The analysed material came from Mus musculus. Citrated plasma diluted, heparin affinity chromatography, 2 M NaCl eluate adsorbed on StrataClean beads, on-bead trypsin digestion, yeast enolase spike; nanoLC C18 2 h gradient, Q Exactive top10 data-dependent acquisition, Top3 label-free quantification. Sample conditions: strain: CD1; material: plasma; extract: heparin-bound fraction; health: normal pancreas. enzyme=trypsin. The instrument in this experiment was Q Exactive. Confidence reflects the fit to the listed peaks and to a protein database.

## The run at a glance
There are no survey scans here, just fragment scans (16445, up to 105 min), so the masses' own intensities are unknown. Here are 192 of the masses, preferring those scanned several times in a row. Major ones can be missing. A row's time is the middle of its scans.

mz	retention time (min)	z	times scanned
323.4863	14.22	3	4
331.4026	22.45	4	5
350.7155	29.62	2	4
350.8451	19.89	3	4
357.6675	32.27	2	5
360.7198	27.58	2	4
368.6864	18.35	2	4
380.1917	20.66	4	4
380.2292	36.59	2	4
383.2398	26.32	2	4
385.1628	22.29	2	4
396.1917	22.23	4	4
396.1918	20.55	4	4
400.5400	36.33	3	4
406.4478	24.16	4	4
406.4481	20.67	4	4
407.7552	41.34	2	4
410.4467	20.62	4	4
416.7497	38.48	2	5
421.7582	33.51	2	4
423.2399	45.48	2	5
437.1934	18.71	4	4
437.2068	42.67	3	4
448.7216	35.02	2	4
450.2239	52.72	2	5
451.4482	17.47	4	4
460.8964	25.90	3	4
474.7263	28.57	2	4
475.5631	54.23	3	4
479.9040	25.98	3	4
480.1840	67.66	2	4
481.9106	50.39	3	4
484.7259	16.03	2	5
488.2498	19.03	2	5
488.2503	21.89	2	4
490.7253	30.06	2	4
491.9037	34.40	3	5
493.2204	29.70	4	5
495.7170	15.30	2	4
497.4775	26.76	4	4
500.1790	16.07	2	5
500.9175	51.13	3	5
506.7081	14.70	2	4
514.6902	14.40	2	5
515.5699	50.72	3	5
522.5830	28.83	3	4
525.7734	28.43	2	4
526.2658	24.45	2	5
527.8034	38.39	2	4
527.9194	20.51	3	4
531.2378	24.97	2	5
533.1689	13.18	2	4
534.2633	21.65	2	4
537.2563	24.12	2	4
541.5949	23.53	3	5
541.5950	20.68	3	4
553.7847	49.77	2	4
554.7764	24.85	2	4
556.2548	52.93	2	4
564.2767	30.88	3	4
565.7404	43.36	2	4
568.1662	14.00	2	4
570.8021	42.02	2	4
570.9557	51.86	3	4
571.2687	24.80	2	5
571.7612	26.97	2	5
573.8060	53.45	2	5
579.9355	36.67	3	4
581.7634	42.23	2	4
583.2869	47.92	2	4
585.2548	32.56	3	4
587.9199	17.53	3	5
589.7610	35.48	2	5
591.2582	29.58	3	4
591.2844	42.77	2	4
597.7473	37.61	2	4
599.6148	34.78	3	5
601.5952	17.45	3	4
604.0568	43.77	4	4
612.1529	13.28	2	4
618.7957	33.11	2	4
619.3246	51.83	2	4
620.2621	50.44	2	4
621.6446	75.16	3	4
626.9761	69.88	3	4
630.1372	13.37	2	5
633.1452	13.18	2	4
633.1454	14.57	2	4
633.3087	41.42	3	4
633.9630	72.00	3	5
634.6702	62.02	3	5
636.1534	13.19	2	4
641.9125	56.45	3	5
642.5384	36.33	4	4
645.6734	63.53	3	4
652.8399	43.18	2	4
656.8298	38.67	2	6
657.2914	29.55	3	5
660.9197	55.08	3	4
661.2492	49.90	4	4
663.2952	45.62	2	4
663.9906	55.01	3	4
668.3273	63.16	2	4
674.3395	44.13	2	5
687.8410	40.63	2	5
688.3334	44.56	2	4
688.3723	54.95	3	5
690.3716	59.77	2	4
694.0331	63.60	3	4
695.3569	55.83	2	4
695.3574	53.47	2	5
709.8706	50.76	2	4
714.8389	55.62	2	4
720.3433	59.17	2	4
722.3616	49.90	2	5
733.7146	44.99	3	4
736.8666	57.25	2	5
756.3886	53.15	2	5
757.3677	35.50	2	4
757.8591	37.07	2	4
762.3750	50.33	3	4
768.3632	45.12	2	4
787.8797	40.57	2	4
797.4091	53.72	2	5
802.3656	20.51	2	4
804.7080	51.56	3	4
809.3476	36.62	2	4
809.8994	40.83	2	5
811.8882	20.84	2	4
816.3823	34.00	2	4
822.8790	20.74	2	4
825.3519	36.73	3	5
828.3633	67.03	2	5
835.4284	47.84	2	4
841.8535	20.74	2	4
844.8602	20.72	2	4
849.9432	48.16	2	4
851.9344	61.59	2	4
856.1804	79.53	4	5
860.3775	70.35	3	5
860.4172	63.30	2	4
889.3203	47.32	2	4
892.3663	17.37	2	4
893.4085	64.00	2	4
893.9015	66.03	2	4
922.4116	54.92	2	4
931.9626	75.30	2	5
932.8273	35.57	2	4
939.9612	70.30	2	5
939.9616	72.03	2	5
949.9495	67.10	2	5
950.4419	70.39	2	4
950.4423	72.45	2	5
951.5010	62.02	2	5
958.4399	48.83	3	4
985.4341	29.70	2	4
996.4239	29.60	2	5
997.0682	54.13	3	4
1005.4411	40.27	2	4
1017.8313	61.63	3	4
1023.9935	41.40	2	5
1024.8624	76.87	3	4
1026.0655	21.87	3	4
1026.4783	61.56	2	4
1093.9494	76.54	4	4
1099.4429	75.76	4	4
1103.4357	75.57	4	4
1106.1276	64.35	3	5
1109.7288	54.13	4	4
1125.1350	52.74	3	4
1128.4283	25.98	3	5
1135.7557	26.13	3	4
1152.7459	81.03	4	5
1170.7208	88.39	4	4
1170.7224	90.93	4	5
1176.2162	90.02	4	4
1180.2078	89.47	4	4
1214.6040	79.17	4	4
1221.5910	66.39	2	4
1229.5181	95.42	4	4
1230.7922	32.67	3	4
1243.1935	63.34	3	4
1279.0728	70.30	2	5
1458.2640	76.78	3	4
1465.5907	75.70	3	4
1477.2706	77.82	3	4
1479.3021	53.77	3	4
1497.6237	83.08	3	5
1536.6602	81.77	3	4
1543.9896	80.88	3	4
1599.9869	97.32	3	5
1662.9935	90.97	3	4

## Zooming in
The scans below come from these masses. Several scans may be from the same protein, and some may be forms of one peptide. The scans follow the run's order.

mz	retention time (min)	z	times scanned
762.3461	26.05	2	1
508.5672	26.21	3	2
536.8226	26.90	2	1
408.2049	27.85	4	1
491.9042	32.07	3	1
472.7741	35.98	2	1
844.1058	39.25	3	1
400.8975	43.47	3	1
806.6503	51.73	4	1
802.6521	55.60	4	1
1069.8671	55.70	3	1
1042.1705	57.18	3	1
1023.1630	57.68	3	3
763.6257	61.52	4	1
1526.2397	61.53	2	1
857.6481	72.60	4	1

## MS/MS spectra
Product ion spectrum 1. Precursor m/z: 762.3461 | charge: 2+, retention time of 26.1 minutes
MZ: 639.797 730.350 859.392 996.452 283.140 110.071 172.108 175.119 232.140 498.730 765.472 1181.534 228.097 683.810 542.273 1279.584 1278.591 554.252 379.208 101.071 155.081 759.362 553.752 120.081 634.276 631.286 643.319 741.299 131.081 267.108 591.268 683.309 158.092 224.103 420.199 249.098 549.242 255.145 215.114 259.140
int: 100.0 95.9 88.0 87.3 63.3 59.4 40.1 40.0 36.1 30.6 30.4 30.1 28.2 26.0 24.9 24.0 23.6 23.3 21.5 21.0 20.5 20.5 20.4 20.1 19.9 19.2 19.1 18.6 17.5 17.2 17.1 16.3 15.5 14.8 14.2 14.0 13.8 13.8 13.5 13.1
Top candidate: ASSPGQHESTYFGR
Assignment confidence: 99%
Protein: Inter-alpha-trypsin inhibitor heavy chain H1 (Itih1, Q61702)
Fragment ions: 101.071 [imm Q], 110.071 [imm H], 120.081 [imm F], 131.081 [a2+], 155.081 [PG internal], 158.092 [y1-NH3+], 175.119 [y1+], 215.114 [y2-NH3+], 228.097 [b3-H2O+], 232.140 [y2+], 249.098 [HE-H2O internal], 267.108 [HE internal], 283.140 [PGQ internal], 379.208 [y3+], 420.199 [PGQH internal], 498.730 [y8++], 542.273 [y4+], 549.242 [PGQHE internal], 553.752 [y9-H2O++], 554.252 [y9-H2O++ isotope], 591.268 [y10++], 631.286 [y11-NH3++], 639.797 [y11++], 643.319 [y5+], 683.309 [y12++], 683.810 [y12++ isotope], 730.350 [y6+], 859.392 [y7+], 996.452 [y8+], 1181.534 [y10+], 1278.591 [y11+], 1279.584 [y11+ isotope]

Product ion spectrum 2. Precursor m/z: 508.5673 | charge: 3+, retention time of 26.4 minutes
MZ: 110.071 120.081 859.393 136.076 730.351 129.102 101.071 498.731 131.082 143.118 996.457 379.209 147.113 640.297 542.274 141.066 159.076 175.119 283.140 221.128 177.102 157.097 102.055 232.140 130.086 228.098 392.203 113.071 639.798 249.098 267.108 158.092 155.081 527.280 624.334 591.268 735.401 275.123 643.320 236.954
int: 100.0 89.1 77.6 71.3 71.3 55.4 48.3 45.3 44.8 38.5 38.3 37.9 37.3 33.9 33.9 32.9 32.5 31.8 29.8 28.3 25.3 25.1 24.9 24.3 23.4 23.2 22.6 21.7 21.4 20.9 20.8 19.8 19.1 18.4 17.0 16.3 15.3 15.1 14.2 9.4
The same neutral mass as scan 1, at another charge and at about the same time. The peaks in common include that scan's y4+, y5+, y6+, y7+, y8+, y8++, y10++ and y11++.
Top candidate: ASSPGQHESTYFGR
Assignment confidence: 99%
Protein: Inter-alpha-trypsin inhibitor heavy chain H1 (Itih1, Q61702)
Fragment ions: 101.071 [imm Q], 102.055 [imm E], 110.071 [imm H], 120.081 [imm F], 131.082 [a2+], 136.076 [imm Y], 141.066 [b2-H2O+], 155.081 [PG internal], 158.092 [y1-NH3+], 159.076 [b2+], 175.119 [y1+], 228.098 [b3-H2O+], 232.140 [y2+], 249.098 [HE-H2O internal], 267.108 [HE internal], 283.140 [PGQ internal], 379.209 [y3+], 498.731 [y8++], 542.274 [y4+], 591.268 [y10++], 639.798 [y11++], 643.320 [y5+], 730.351 [y6+], 859.393 [y7+], 996.457 [y8+]

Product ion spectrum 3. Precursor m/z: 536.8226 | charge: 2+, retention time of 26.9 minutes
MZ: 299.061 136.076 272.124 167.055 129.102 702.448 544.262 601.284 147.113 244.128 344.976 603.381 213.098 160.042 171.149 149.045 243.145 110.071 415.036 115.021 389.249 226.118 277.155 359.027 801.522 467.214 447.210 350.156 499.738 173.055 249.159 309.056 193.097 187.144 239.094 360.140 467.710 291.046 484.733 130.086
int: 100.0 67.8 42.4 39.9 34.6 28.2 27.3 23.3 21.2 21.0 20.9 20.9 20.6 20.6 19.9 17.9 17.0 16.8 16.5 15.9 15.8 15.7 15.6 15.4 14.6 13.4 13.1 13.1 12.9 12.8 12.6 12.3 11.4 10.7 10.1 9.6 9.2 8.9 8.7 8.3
Top candidate: DGVVVTINKK
Assignment confidence: 95%
Protein: Inter-alpha-trypsin inhibitor heavy chain H1 (Itih1, Q61702)
Fragment ions: 129.102 [y1-H2O+], 130.086 [y1-NH3+], 147.113 [y1+], 173.055 [b2+], 244.128 [a3+], 272.124 [b3+], 389.249 [y3+], 603.381 [y5+], 702.448 [y6+], 801.522 [y7+]

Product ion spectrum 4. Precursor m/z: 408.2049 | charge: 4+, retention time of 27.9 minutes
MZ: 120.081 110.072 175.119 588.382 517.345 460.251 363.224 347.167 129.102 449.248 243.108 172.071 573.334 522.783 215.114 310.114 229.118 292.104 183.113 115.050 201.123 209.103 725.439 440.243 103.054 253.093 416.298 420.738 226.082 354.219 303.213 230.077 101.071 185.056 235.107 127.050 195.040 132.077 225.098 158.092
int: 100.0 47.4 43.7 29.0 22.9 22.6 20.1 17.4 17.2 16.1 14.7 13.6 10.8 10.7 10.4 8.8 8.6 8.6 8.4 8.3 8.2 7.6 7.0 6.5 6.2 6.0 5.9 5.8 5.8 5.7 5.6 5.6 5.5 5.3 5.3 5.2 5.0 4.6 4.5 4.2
Top candidate: LDNQDFGDHATLKR
Assignment confidence: 99%
Protein: Alpha-2-antiplasmin (Serpinf2, Q61247)
Fragment ions: 101.071 [imm Q], 110.072 [imm H], 120.081 [imm F], 158.092 [y1-NH3+], 175.119 [y1+], 201.123 [a2+], 209.103 [HA internal], 225.098 [DH-CO internal], 229.118 [b2+], 230.077 [DN internal], 253.093 [DH internal], 303.213 [y2+], 310.114 [GDH internal], 354.219 [y6-H2O++], 363.224 [y6++], 416.298 [y3+], 420.738 [y7++], 440.243 [y8-H2O++], 449.248 [y8++], 517.345 [y4+], 522.783 [y9++], 588.382 [y5+], 725.439 [y6+]
Probable second peptide in the scan: GGGALLGDR (2+, m/z 408.22): 115.050 [b2+], 172.071 [b3+], 243.108 [b4+], 347.167 [y3+], 460.251 [y4+], 573.334 [y5+]

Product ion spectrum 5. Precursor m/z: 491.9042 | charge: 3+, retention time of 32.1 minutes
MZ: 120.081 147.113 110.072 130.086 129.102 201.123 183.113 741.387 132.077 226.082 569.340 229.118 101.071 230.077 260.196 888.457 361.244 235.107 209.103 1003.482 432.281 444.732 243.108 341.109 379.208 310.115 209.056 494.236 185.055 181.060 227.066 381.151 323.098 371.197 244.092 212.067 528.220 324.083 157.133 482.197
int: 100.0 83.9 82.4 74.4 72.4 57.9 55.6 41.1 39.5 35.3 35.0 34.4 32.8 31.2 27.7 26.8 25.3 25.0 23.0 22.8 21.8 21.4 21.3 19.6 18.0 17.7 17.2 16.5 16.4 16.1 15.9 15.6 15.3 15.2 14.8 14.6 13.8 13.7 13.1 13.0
Relative to scan 4, the neutral mass is about 156.10 Da lighter. Shared peaks include scan 4's b2+. Shifted by that mass: that scan's y2+ to 147.113 (y1+ here), y3+ to 260.196 (y2+ here), y4+ to 361.244 (y3+ here), y5+ to 432.281 (y4+ here), y6+ to 569.340 (y5+ here).
Top candidate: LDNQDFGDHATLK
Assignment confidence: 99%
Protein: Alpha-2-antiplasmin (Serpinf2, Q61247)
Fragment ions: 101.071 [imm Q], 110.072 [imm H], 120.081 [imm F], 129.102 [y1-H2O+], 130.086 [y1-NH3+], 147.113 [y1+], 201.123 [a2+], 209.103 [HA internal], 229.118 [b2+], 230.077 [DN internal], 243.108 [NQ internal], 244.092 [QD internal], 260.196 [y2+], 310.115 [GDH internal], 361.244 [y3+], 371.197 [y7++], 381.151 [GDHA internal], 432.281 [y4+], 444.732 [y8++], 569.340 [y5+], 741.387 [y7+], 888.457 [y8+], 1003.482 [y9+]

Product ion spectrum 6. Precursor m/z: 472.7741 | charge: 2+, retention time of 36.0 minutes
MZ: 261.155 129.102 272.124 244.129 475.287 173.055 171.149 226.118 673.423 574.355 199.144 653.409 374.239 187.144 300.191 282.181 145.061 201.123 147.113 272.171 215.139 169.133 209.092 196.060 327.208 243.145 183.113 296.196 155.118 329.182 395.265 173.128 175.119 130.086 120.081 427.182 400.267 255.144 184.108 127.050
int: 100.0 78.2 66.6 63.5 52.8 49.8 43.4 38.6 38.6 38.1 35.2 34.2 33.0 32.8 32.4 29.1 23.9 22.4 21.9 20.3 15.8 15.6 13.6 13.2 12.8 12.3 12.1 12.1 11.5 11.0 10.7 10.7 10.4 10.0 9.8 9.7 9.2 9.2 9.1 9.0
Against scan 3, the neutral mass is about 128.10 Da lighter. The peaks in common include scan 3's b2+, b3+ and y1+. Moved by the same mass: that scan's y3+ to 261.155 (y2+ here), y5+ to 475.287 (y4+ here), y6+ to 574.355 (y5+ here), y7+ to 673.423 (y6+ here).
Top candidate: DGVVVTINK
Assignment confidence: 99%
Protein: Inter-alpha-trypsin inhibitor heavy chain H1 (Itih1, Q61702)
Fragment ions: 129.102 [y1-H2O+], 130.086 [y1-NH3+], 145.061 [a2+], 147.113 [y1+], 171.149 [VV-CO internal], 173.055 [b2+], 173.128 [VT-CO internal], 183.113 [VT-H2O internal], 187.144 [TI-CO internal], 199.144 [VV internal], 201.123 [VT internal], 215.139 [TI internal], 243.145 [y2-H2O+], 244.129 [a3+], 261.155 [y2+], 272.124 [b3+], 282.181 [VVT-H2O internal], 300.191 [VVT internal], 329.182 [TIN internal], 374.239 [y3+], 475.287 [y4+], 574.355 [y5+], 673.423 [y6+]

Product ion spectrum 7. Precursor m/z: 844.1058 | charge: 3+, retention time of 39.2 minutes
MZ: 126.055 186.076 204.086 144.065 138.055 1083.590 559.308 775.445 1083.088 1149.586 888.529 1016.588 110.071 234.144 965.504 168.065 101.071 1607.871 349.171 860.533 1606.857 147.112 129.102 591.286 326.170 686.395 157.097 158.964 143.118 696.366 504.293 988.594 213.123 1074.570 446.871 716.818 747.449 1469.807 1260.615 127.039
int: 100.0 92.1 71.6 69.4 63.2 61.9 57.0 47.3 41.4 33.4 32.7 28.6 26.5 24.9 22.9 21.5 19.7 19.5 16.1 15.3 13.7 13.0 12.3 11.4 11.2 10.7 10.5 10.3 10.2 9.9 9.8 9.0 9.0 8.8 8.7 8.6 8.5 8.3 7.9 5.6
Top candidate: RTFVLSAIQPSPTAHPIDSK with O-linked sugar of composition HexNAc1Hex1 (+365.132 Da) (unlocalised)
Assignment confidence: 90%
Protein: Inter-alpha-trypsin inhibitor heavy chain H1 (Itih1, Q61702)
Fragment ions: 101.071 [imm Q], 110.071 [imm H], 129.102 [y1-H2O+], 138.055 [ox HexNAc fragment], 144.065 [ox HexNAc fragment], 147.112 [y1+], 168.065 [ox HexNAc-2H2O], 186.076 [ox HexNAc-H2O], 204.086 [ox HexNAc], 234.144 [y2+], 326.170 [PID internal], 349.171 [y3+], 504.293 [b4+], 559.308 [y5+], 591.286 [PSPTAH internal], 686.395 [b6-H2O+], 696.366 [y6+], 747.449 [a7+], 775.445 [b7+], 860.533 [a8+], 888.529 [b8+], 965.504 [y9+], 988.594 [a9+], 1016.588 [b9+], 1083.088 [Y0++], 1083.590 [Y0++ isotope], 1149.586 [y11+], 1260.615 [y12-NH3+], 1469.807 [b14+], 1606.857 [b15+], 1607.871 [b15+ isotope]

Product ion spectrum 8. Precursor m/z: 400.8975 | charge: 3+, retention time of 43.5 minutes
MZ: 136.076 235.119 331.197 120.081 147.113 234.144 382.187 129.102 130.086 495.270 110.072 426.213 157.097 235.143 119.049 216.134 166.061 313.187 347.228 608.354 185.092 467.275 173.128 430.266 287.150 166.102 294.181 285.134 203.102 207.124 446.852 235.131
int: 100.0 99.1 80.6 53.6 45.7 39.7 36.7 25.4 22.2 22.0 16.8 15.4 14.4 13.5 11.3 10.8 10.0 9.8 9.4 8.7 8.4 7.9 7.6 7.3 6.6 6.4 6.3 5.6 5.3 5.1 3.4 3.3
Top candidate: PHFIIYVPSK
Assignment confidence: 99%
Protein: Inter-alpha-trypsin inhibitor heavy chain H1 (Itih1, Q61702)
Fragment ions: 110.072 [imm H], 120.081 [imm F], 129.102 [y1-H2O+], 130.086 [y1-NH3+], 136.076 [imm Y], 147.113 [y1+], 157.097 [y3-H2O++], 166.102 [y3++], 185.092 [PS internal], 207.124 [a2+], 216.134 [y2-H2O+], 234.144 [y2+], 235.119 [b2+], 285.134 [HF internal], 313.187 [y3-H2O+], 331.197 [y3+], 382.187 [b3+], 430.266 [y4+], 467.275 [a4+], 495.270 [b4+], 608.354 [b5+]

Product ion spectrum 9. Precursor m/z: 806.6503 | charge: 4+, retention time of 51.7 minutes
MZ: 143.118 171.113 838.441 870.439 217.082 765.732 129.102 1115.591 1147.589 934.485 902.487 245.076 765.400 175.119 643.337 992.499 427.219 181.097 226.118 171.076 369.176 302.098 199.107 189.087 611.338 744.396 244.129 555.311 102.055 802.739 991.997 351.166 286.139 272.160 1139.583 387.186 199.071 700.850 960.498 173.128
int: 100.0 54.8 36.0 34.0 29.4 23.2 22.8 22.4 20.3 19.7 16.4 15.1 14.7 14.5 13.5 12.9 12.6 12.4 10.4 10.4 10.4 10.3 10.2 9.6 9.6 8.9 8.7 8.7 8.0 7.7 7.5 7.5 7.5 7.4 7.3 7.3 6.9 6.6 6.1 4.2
Top candidate: GLTDEDGLEPTIDKPLEDSQPLEM[+15.9949]VGPRR
Assignment confidence: 90%
Protein: Inter-alpha-trypsin inhibitor heavy chain H1 (Itih1, Q61702)
Fragment ions: 102.055 [imm E], 143.118 [a2+], 171.113 [b2+], 175.119 [y1+], 181.097 [PT-H2O internal], 189.087 [TD-CO internal], 199.071 [TD-H2O internal], 199.107 [PT internal], 217.082 [TD internal], 226.118 [QP internal], 244.129 [DK internal], 245.076 [DE internal], 272.160 [b3+], 286.139 [DGL internal], 302.098 [EDG internal], 369.176 [b4-H2O+], 387.186 [b4+], 427.219 [PTID internal], 555.311 [PTIDK internal], 611.338 [y11-CH4SO++], 643.337 [y11++], 700.850 [y12++], 765.400 [y20+++], 765.732 [y20+++ isotope], 838.441 [y15-CH4SO++], 870.439 [y15++], 902.487 [y16-CH4SO++], 934.485 [y16++], 991.997 [y17++], 992.499 [y17++ isotope], 1115.591 [y20-CH4SO++], 1147.589 [y20++]

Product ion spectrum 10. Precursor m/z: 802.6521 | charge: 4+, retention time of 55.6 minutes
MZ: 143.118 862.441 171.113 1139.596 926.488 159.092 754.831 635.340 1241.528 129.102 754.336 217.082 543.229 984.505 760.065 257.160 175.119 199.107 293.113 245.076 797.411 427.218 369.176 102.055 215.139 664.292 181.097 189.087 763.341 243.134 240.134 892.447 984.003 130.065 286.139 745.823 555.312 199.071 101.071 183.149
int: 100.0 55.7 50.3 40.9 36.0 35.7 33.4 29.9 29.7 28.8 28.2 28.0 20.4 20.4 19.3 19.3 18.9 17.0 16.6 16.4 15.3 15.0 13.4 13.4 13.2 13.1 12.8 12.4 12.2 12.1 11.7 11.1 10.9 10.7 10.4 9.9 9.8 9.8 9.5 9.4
Relative to scan 9, this peptide measures about 15.99 Da lighter. The peaks in common include scan 9's b2+ and y1+. Shifted by that mass, divided by the ion's charge: that scan's y11++ to 635.340, y15++ to 862.441, y16++ to 926.488, y17++ to 984.003, y20++ to 1139.596.
Top candidate: GLTDEDGLEPTIDKPLEDSQPLEMVGPRR
Assignment confidence: 90%
Protein: Inter-alpha-trypsin inhibitor heavy chain H1 (Itih1, Q61702)
Fragment ions: 101.071 [imm Q], 102.055 [imm E], 143.118 [a2+], 171.113 [b2+], 175.119 [y1+], 181.097 [PT-H2O internal], 189.087 [TD-CO internal], 199.071 [TD-H2O internal], 199.107 [PT internal], 215.139 [LT internal], 217.082 [TD internal], 243.134 [LE internal], 245.076 [DE internal], 286.139 [DGL internal], 369.176 [b4-H2O+], 427.218 [PTID internal], 555.312 [PTIDK internal], 635.340 [y11++], 760.065 [y20+++], 862.441 [y15++], 926.488 [y16++], 984.003 [y17++], 984.505 [y17++ isotope], 1139.596 [y20++]

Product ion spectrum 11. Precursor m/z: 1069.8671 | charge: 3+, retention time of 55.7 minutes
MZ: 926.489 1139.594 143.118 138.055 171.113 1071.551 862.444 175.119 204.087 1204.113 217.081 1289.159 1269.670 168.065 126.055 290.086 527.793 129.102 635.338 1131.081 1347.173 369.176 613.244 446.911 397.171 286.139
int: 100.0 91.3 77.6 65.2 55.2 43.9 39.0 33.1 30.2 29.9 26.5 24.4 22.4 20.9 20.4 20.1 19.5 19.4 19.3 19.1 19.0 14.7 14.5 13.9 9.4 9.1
Same neutral mass as scan 10, in a different charge state and at about the same time. Shared peaks include scan 10's b2+, y1+, y11++, y15++, y16++ and y20++.
Top candidate: GLTDEDGLEPTIDKPLEDSQPLEMVGPRR
Assignment confidence: 90%
Protein: Inter-alpha-trypsin inhibitor heavy chain H1 (Itih1, Q61702)
Fragment ions: 143.118 [a2+], 171.113 [b2+], 175.119 [y1+], 217.081 [TD internal], 286.139 [DGL internal], 369.176 [b4-H2O+], 527.793 [y9++], 613.244 [b6-H2O+], 635.338 [y11++], 862.444 [y15++], 926.489 [y16++], 1131.081 [y20-NH3++], 1139.594 [y20++], 1204.113 [y21++], 1269.670 [y11+], 1289.159 [y23++]

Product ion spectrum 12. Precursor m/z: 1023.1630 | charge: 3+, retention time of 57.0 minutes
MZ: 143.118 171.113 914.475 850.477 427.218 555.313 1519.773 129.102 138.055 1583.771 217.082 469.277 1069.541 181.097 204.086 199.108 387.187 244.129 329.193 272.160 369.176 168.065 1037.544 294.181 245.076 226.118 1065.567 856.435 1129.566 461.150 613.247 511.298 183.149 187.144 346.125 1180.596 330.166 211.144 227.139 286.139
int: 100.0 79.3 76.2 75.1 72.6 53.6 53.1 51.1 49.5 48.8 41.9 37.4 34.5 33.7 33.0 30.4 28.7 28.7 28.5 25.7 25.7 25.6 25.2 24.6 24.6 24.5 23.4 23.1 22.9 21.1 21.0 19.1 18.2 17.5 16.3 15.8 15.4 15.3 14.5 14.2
Compared with scan 9, the neutral mass is about 156.10 Da lighter. Shared peaks include that scan's b2+, b3+ and b4+. Moved by the same mass, divided by the ion's charge: that scan's y16++ to 856.435 (y15++ here), y20++ to 1069.541 (y19++ here).
Top candidate: GLTDEDGLEPTIDKPLEDSQPLEM[+15.9949]VGPR
Assignment confidence: 90%
Protein: Inter-alpha-trypsin inhibitor heavy chain H1 (Itih1, Q61702)
Fragment ions: 143.118 [a2+], 171.113 [b2+], 272.160 [b3+], 286.139 [DGL internal], 329.193 [y3+], 330.166 [LTD internal], 346.125 [TDE internal], 369.176 [b4-H2O+], 387.187 [b4+], 427.218 [PTID internal], 461.150 [TDED internal], 511.298 [y5-CH4SO+], 555.313 [PTIDK internal], 613.247 [b6-H2O+], 850.477 [y8-CH4SO+], 856.435 [y15++], 914.475 [y8+], 1037.544 [y19-CH4SO++], 1065.567 [y10-CH4SO+], 1069.541 [y19++], 1129.566 [y10+], 1180.596 [y11-CH4SO+], 1519.773 [y14-CH4SO+], 1583.771 [y14+]

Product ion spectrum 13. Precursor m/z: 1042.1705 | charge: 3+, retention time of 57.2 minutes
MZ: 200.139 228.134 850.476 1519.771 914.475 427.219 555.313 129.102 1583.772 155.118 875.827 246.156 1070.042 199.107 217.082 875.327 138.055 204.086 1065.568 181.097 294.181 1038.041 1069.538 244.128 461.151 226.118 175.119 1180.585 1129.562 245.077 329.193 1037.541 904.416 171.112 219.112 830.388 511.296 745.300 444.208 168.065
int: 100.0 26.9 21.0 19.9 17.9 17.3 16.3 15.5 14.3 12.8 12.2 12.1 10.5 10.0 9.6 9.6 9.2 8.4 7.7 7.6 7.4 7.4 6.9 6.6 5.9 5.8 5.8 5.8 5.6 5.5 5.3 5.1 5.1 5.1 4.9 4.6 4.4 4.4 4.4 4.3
Top candidate: [+57.0215]-GLTDEDGLEPTIDKPLEDSQPLEM[+15.9949]VGPR
Assignment confidence: 35%
Lower-ranked matches: something else - 65%
Protein: Inter-alpha-trypsin inhibitor heavy chain H1 (Itih1, Q61702), if the peptide is right
Fragment ions: 171.112 [GL internal], 175.119 [y1+], 181.097 [PT-H2O internal], 199.107 [PT internal], 200.139 [a2+], 217.082 [TD internal], 226.118 [QP internal], 228.134 [b2+], 244.128 [DK internal], 245.077 [DE internal], 329.193 [y3+], 427.219 [PTID internal], 444.208 [b4+], 461.151 [TDED internal], 511.296 [y5-CH4SO+], 555.313 [PTIDK internal], 745.300 [b7+], 850.476 [y8-CH4SO+], 914.475 [y8+], 1037.541 [y19-CH4SO++], 1038.041 [y19-CH4SO++ isotope], 1065.568 [y10-CH4SO+], 1069.538 [y19++], 1070.042 [y19++ isotope], 1129.562 [y10+], 1519.771 [y14-CH4SO+], 1583.772 [y14+]

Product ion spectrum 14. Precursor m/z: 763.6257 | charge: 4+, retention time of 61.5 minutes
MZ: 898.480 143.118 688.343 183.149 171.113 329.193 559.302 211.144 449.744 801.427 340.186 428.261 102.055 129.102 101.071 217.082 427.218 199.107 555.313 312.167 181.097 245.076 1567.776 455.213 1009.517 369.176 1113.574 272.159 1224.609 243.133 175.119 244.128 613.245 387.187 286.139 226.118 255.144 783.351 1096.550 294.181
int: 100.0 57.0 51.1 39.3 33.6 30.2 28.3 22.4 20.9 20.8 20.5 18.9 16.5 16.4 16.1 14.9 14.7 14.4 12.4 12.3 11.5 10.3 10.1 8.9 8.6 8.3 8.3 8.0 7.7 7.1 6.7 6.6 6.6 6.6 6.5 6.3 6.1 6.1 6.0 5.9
Compared with scan 12, this peptide measures about 15.99 Da lighter. The peaks in common include scan 12's b2+, b3+, b4+ and y3+. Moved by the same mass: scan 12's y8+ to 898.480, y10+ to 1113.574, y14+ to 1567.776.
Top candidate: GLTDEDGLEPTIDKPLEDSQPLEMVGPR
Assignment confidence: 90%
Protein: Inter-alpha-trypsin inhibitor heavy chain H1 (Itih1, Q61702)
Fragment ions: 101.071 [imm Q], 102.055 [imm E], 143.118 [a2+], 171.113 [b2+], 175.119 [y1+], 181.097 [PT-H2O internal], 183.149 [PL-CO internal], 199.107 [PT internal], 211.144 [PL internal], 217.082 [TD internal], 226.118 [QP internal], 243.133 [LE internal], 244.128 [DK internal], 245.076 [DE internal], 255.144 [y2-NH3+], 272.159 [b3+], 286.139 [DGL internal], 312.167 [y3-NH3+], 329.193 [y3+], 340.186 [LEP internal], 369.176 [b4-H2O+], 387.187 [b4+], 427.218 [PTID internal], 428.261 [y4+], 449.744 [y8++], 455.213 [PLED internal], 555.313 [PTIDK internal], 559.302 [y5+], 613.245 [b6-H2O+], 688.343 [y6+], 783.351 [b8-H2O+], 801.427 [y7+], 898.480 [y8+], 1009.517 [y9-NH3+], 1096.550 [y10-NH3+], 1113.574 [y10+], 1567.776 [y14+]

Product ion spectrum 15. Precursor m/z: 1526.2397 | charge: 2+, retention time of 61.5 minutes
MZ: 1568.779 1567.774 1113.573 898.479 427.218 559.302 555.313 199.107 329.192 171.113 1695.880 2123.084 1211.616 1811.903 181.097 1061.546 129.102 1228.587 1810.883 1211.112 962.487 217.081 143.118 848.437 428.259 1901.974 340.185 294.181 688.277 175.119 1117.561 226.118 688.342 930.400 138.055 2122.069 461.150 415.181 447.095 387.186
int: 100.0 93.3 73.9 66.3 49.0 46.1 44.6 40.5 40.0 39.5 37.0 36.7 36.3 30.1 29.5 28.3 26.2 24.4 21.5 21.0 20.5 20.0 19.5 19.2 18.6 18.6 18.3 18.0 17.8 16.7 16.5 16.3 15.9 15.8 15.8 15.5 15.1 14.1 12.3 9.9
The same neutral mass as scan 14, at another charge and at about the same time. Recurring here: scan 14's y1+, y3+, y4+, y5+, y6+, y8+, y10+ and y14+.
Top candidate: GLTDEDGLEPTIDKPLEDSQPLEMVGPR
Assignment confidence: 99%
Protein: Inter-alpha-trypsin inhibitor heavy chain H1 (Itih1, Q61702)
Fragment ions: 143.118 [a2+], 171.113 [b2+], 175.119 [y1+], 181.097 [PT-H2O internal], 199.107 [PT internal], 217.081 [TD internal], 226.118 [QP internal], 329.192 [y3+], 340.185 [LEP internal], 387.186 [b4+], 415.181 [EDGL internal], 427.218 [PTID internal], 428.259 [y4+], 461.150 [TDED internal], 555.313 [PTIDK internal], 559.302 [y5+], 688.277 [b7+], 688.342 [y6+], 848.437 [y15++], 898.479 [y8+], 930.400 [b9+], 962.487 [y17++], 1061.546 [y19++], 1113.573 [y10+], 1117.561 [y20-NH3++], 1211.112 [y22++], 1211.616 [y22++ isotope], 1228.587 [y11+], 1567.774 [y14+], 1568.779 [y14+ isotope], 1695.880 [y15+], 1810.883 [y16+], 2122.069 [y19+], 2123.084 [y19+ isotope]

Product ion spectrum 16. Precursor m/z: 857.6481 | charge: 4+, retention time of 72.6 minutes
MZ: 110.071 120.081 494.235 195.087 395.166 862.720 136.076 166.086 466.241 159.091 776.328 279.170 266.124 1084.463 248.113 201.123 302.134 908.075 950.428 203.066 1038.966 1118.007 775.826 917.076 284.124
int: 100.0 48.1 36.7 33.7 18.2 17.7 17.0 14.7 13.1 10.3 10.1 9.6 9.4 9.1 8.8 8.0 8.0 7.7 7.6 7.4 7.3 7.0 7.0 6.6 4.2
Top candidate: HGAEVPC[+57.0215]WFVHDN[+0.9840]GAGLIDGVHTDYVVSDIF
Assignment confidence: 80%
Lower-ranked matches: something else - 20%
Protein: Inter-alpha-trypsin inhibitor heavy chain H1 (Itih1, Q61702), if the peptide is right
Fragment ions: 110.071 [imm H], 120.081 [imm F], 136.076 [imm Y], 159.091 [imm W], 166.086 [y1+], 195.087 [b2+], 203.066 [SD internal], 248.113 [b3-H2O+], 266.124 [b3+], 279.170 [y2+], 284.124 [VSD-H2O internal], 302.134 [VSD internal], 395.166 [b4+], 466.241 [a5+], 494.235 [b5+], 775.826 [b13++], 776.328 [b13++ isotope], 862.720 [b24+++], 917.076 [b25+++], 1038.966 [b19++], 1084.463 [b9+]

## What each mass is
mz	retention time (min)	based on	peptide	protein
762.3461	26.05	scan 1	ASSPGQHESTYFGR	Itih1
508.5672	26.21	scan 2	ASSPGQHESTYFGR	Itih1
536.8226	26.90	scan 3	DGVVVTINKK	Itih1
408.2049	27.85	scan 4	LDNQDFGDHATLKR	Serpinf2
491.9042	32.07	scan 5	LDNQDFGDHATLK	Serpinf2
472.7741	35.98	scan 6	DGVVVTINK	Itih1
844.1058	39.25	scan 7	RTFVLSAIQPSPTAHPIDSK, carrying O-linked sugar of composition HexNAc1Hex1 (+365.132 Da) at an undetermined site	Itih1
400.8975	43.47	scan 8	PHFIIYVPSK	Itih1
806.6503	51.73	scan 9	GLTDEDGLEPTIDKPLEDSQPLEM[+15.9949]VGPRR	Itih1
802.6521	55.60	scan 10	GLTDEDGLEPTIDKPLEDSQPLEMVGPRR	Itih1
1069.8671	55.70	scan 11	GLTDEDGLEPTIDKPLEDSQPLEMVGPRR	Itih1
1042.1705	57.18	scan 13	[+57.0215]-GLTDEDGLEPTIDKPLEDSQPLEM[+15.9949]VGPR (only a guess)	Itih1, if the peptide is right
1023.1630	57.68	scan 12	GLTDEDGLEPTIDKPLEDSQPLEM[+15.9949]VGPR	Itih1
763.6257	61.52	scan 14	GLTDEDGLEPTIDKPLEDSQPLEMVGPR	Itih1
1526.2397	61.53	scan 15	GLTDEDGLEPTIDKPLEDSQPLEMVGPR	Itih1
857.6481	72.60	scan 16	HGAEVPC[+57.0215]WFVHDN[+0.9840]GAGLIDGVHTDYVVSDIF (uncertain)	Itih1, if the peptide is right

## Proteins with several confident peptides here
- Scans 1, 2, 3, 6, 7, 8, 9, 10, 11, 12, 14 and 15: 7 peptides of Inter-alpha-trypsin inhibitor heavy chain H1 (Itih1, Q61702). These scans cover residues 610-657, 669-678, 715-728 and 769-778 of its 907 residues. Scans 13 and 16 may belong here too.
- Scans 4 and 5: 2 peptides of Alpha-2-antiplasmin (Serpinf2, Q61247). These scans cover residues 52-65 of its 491 residues.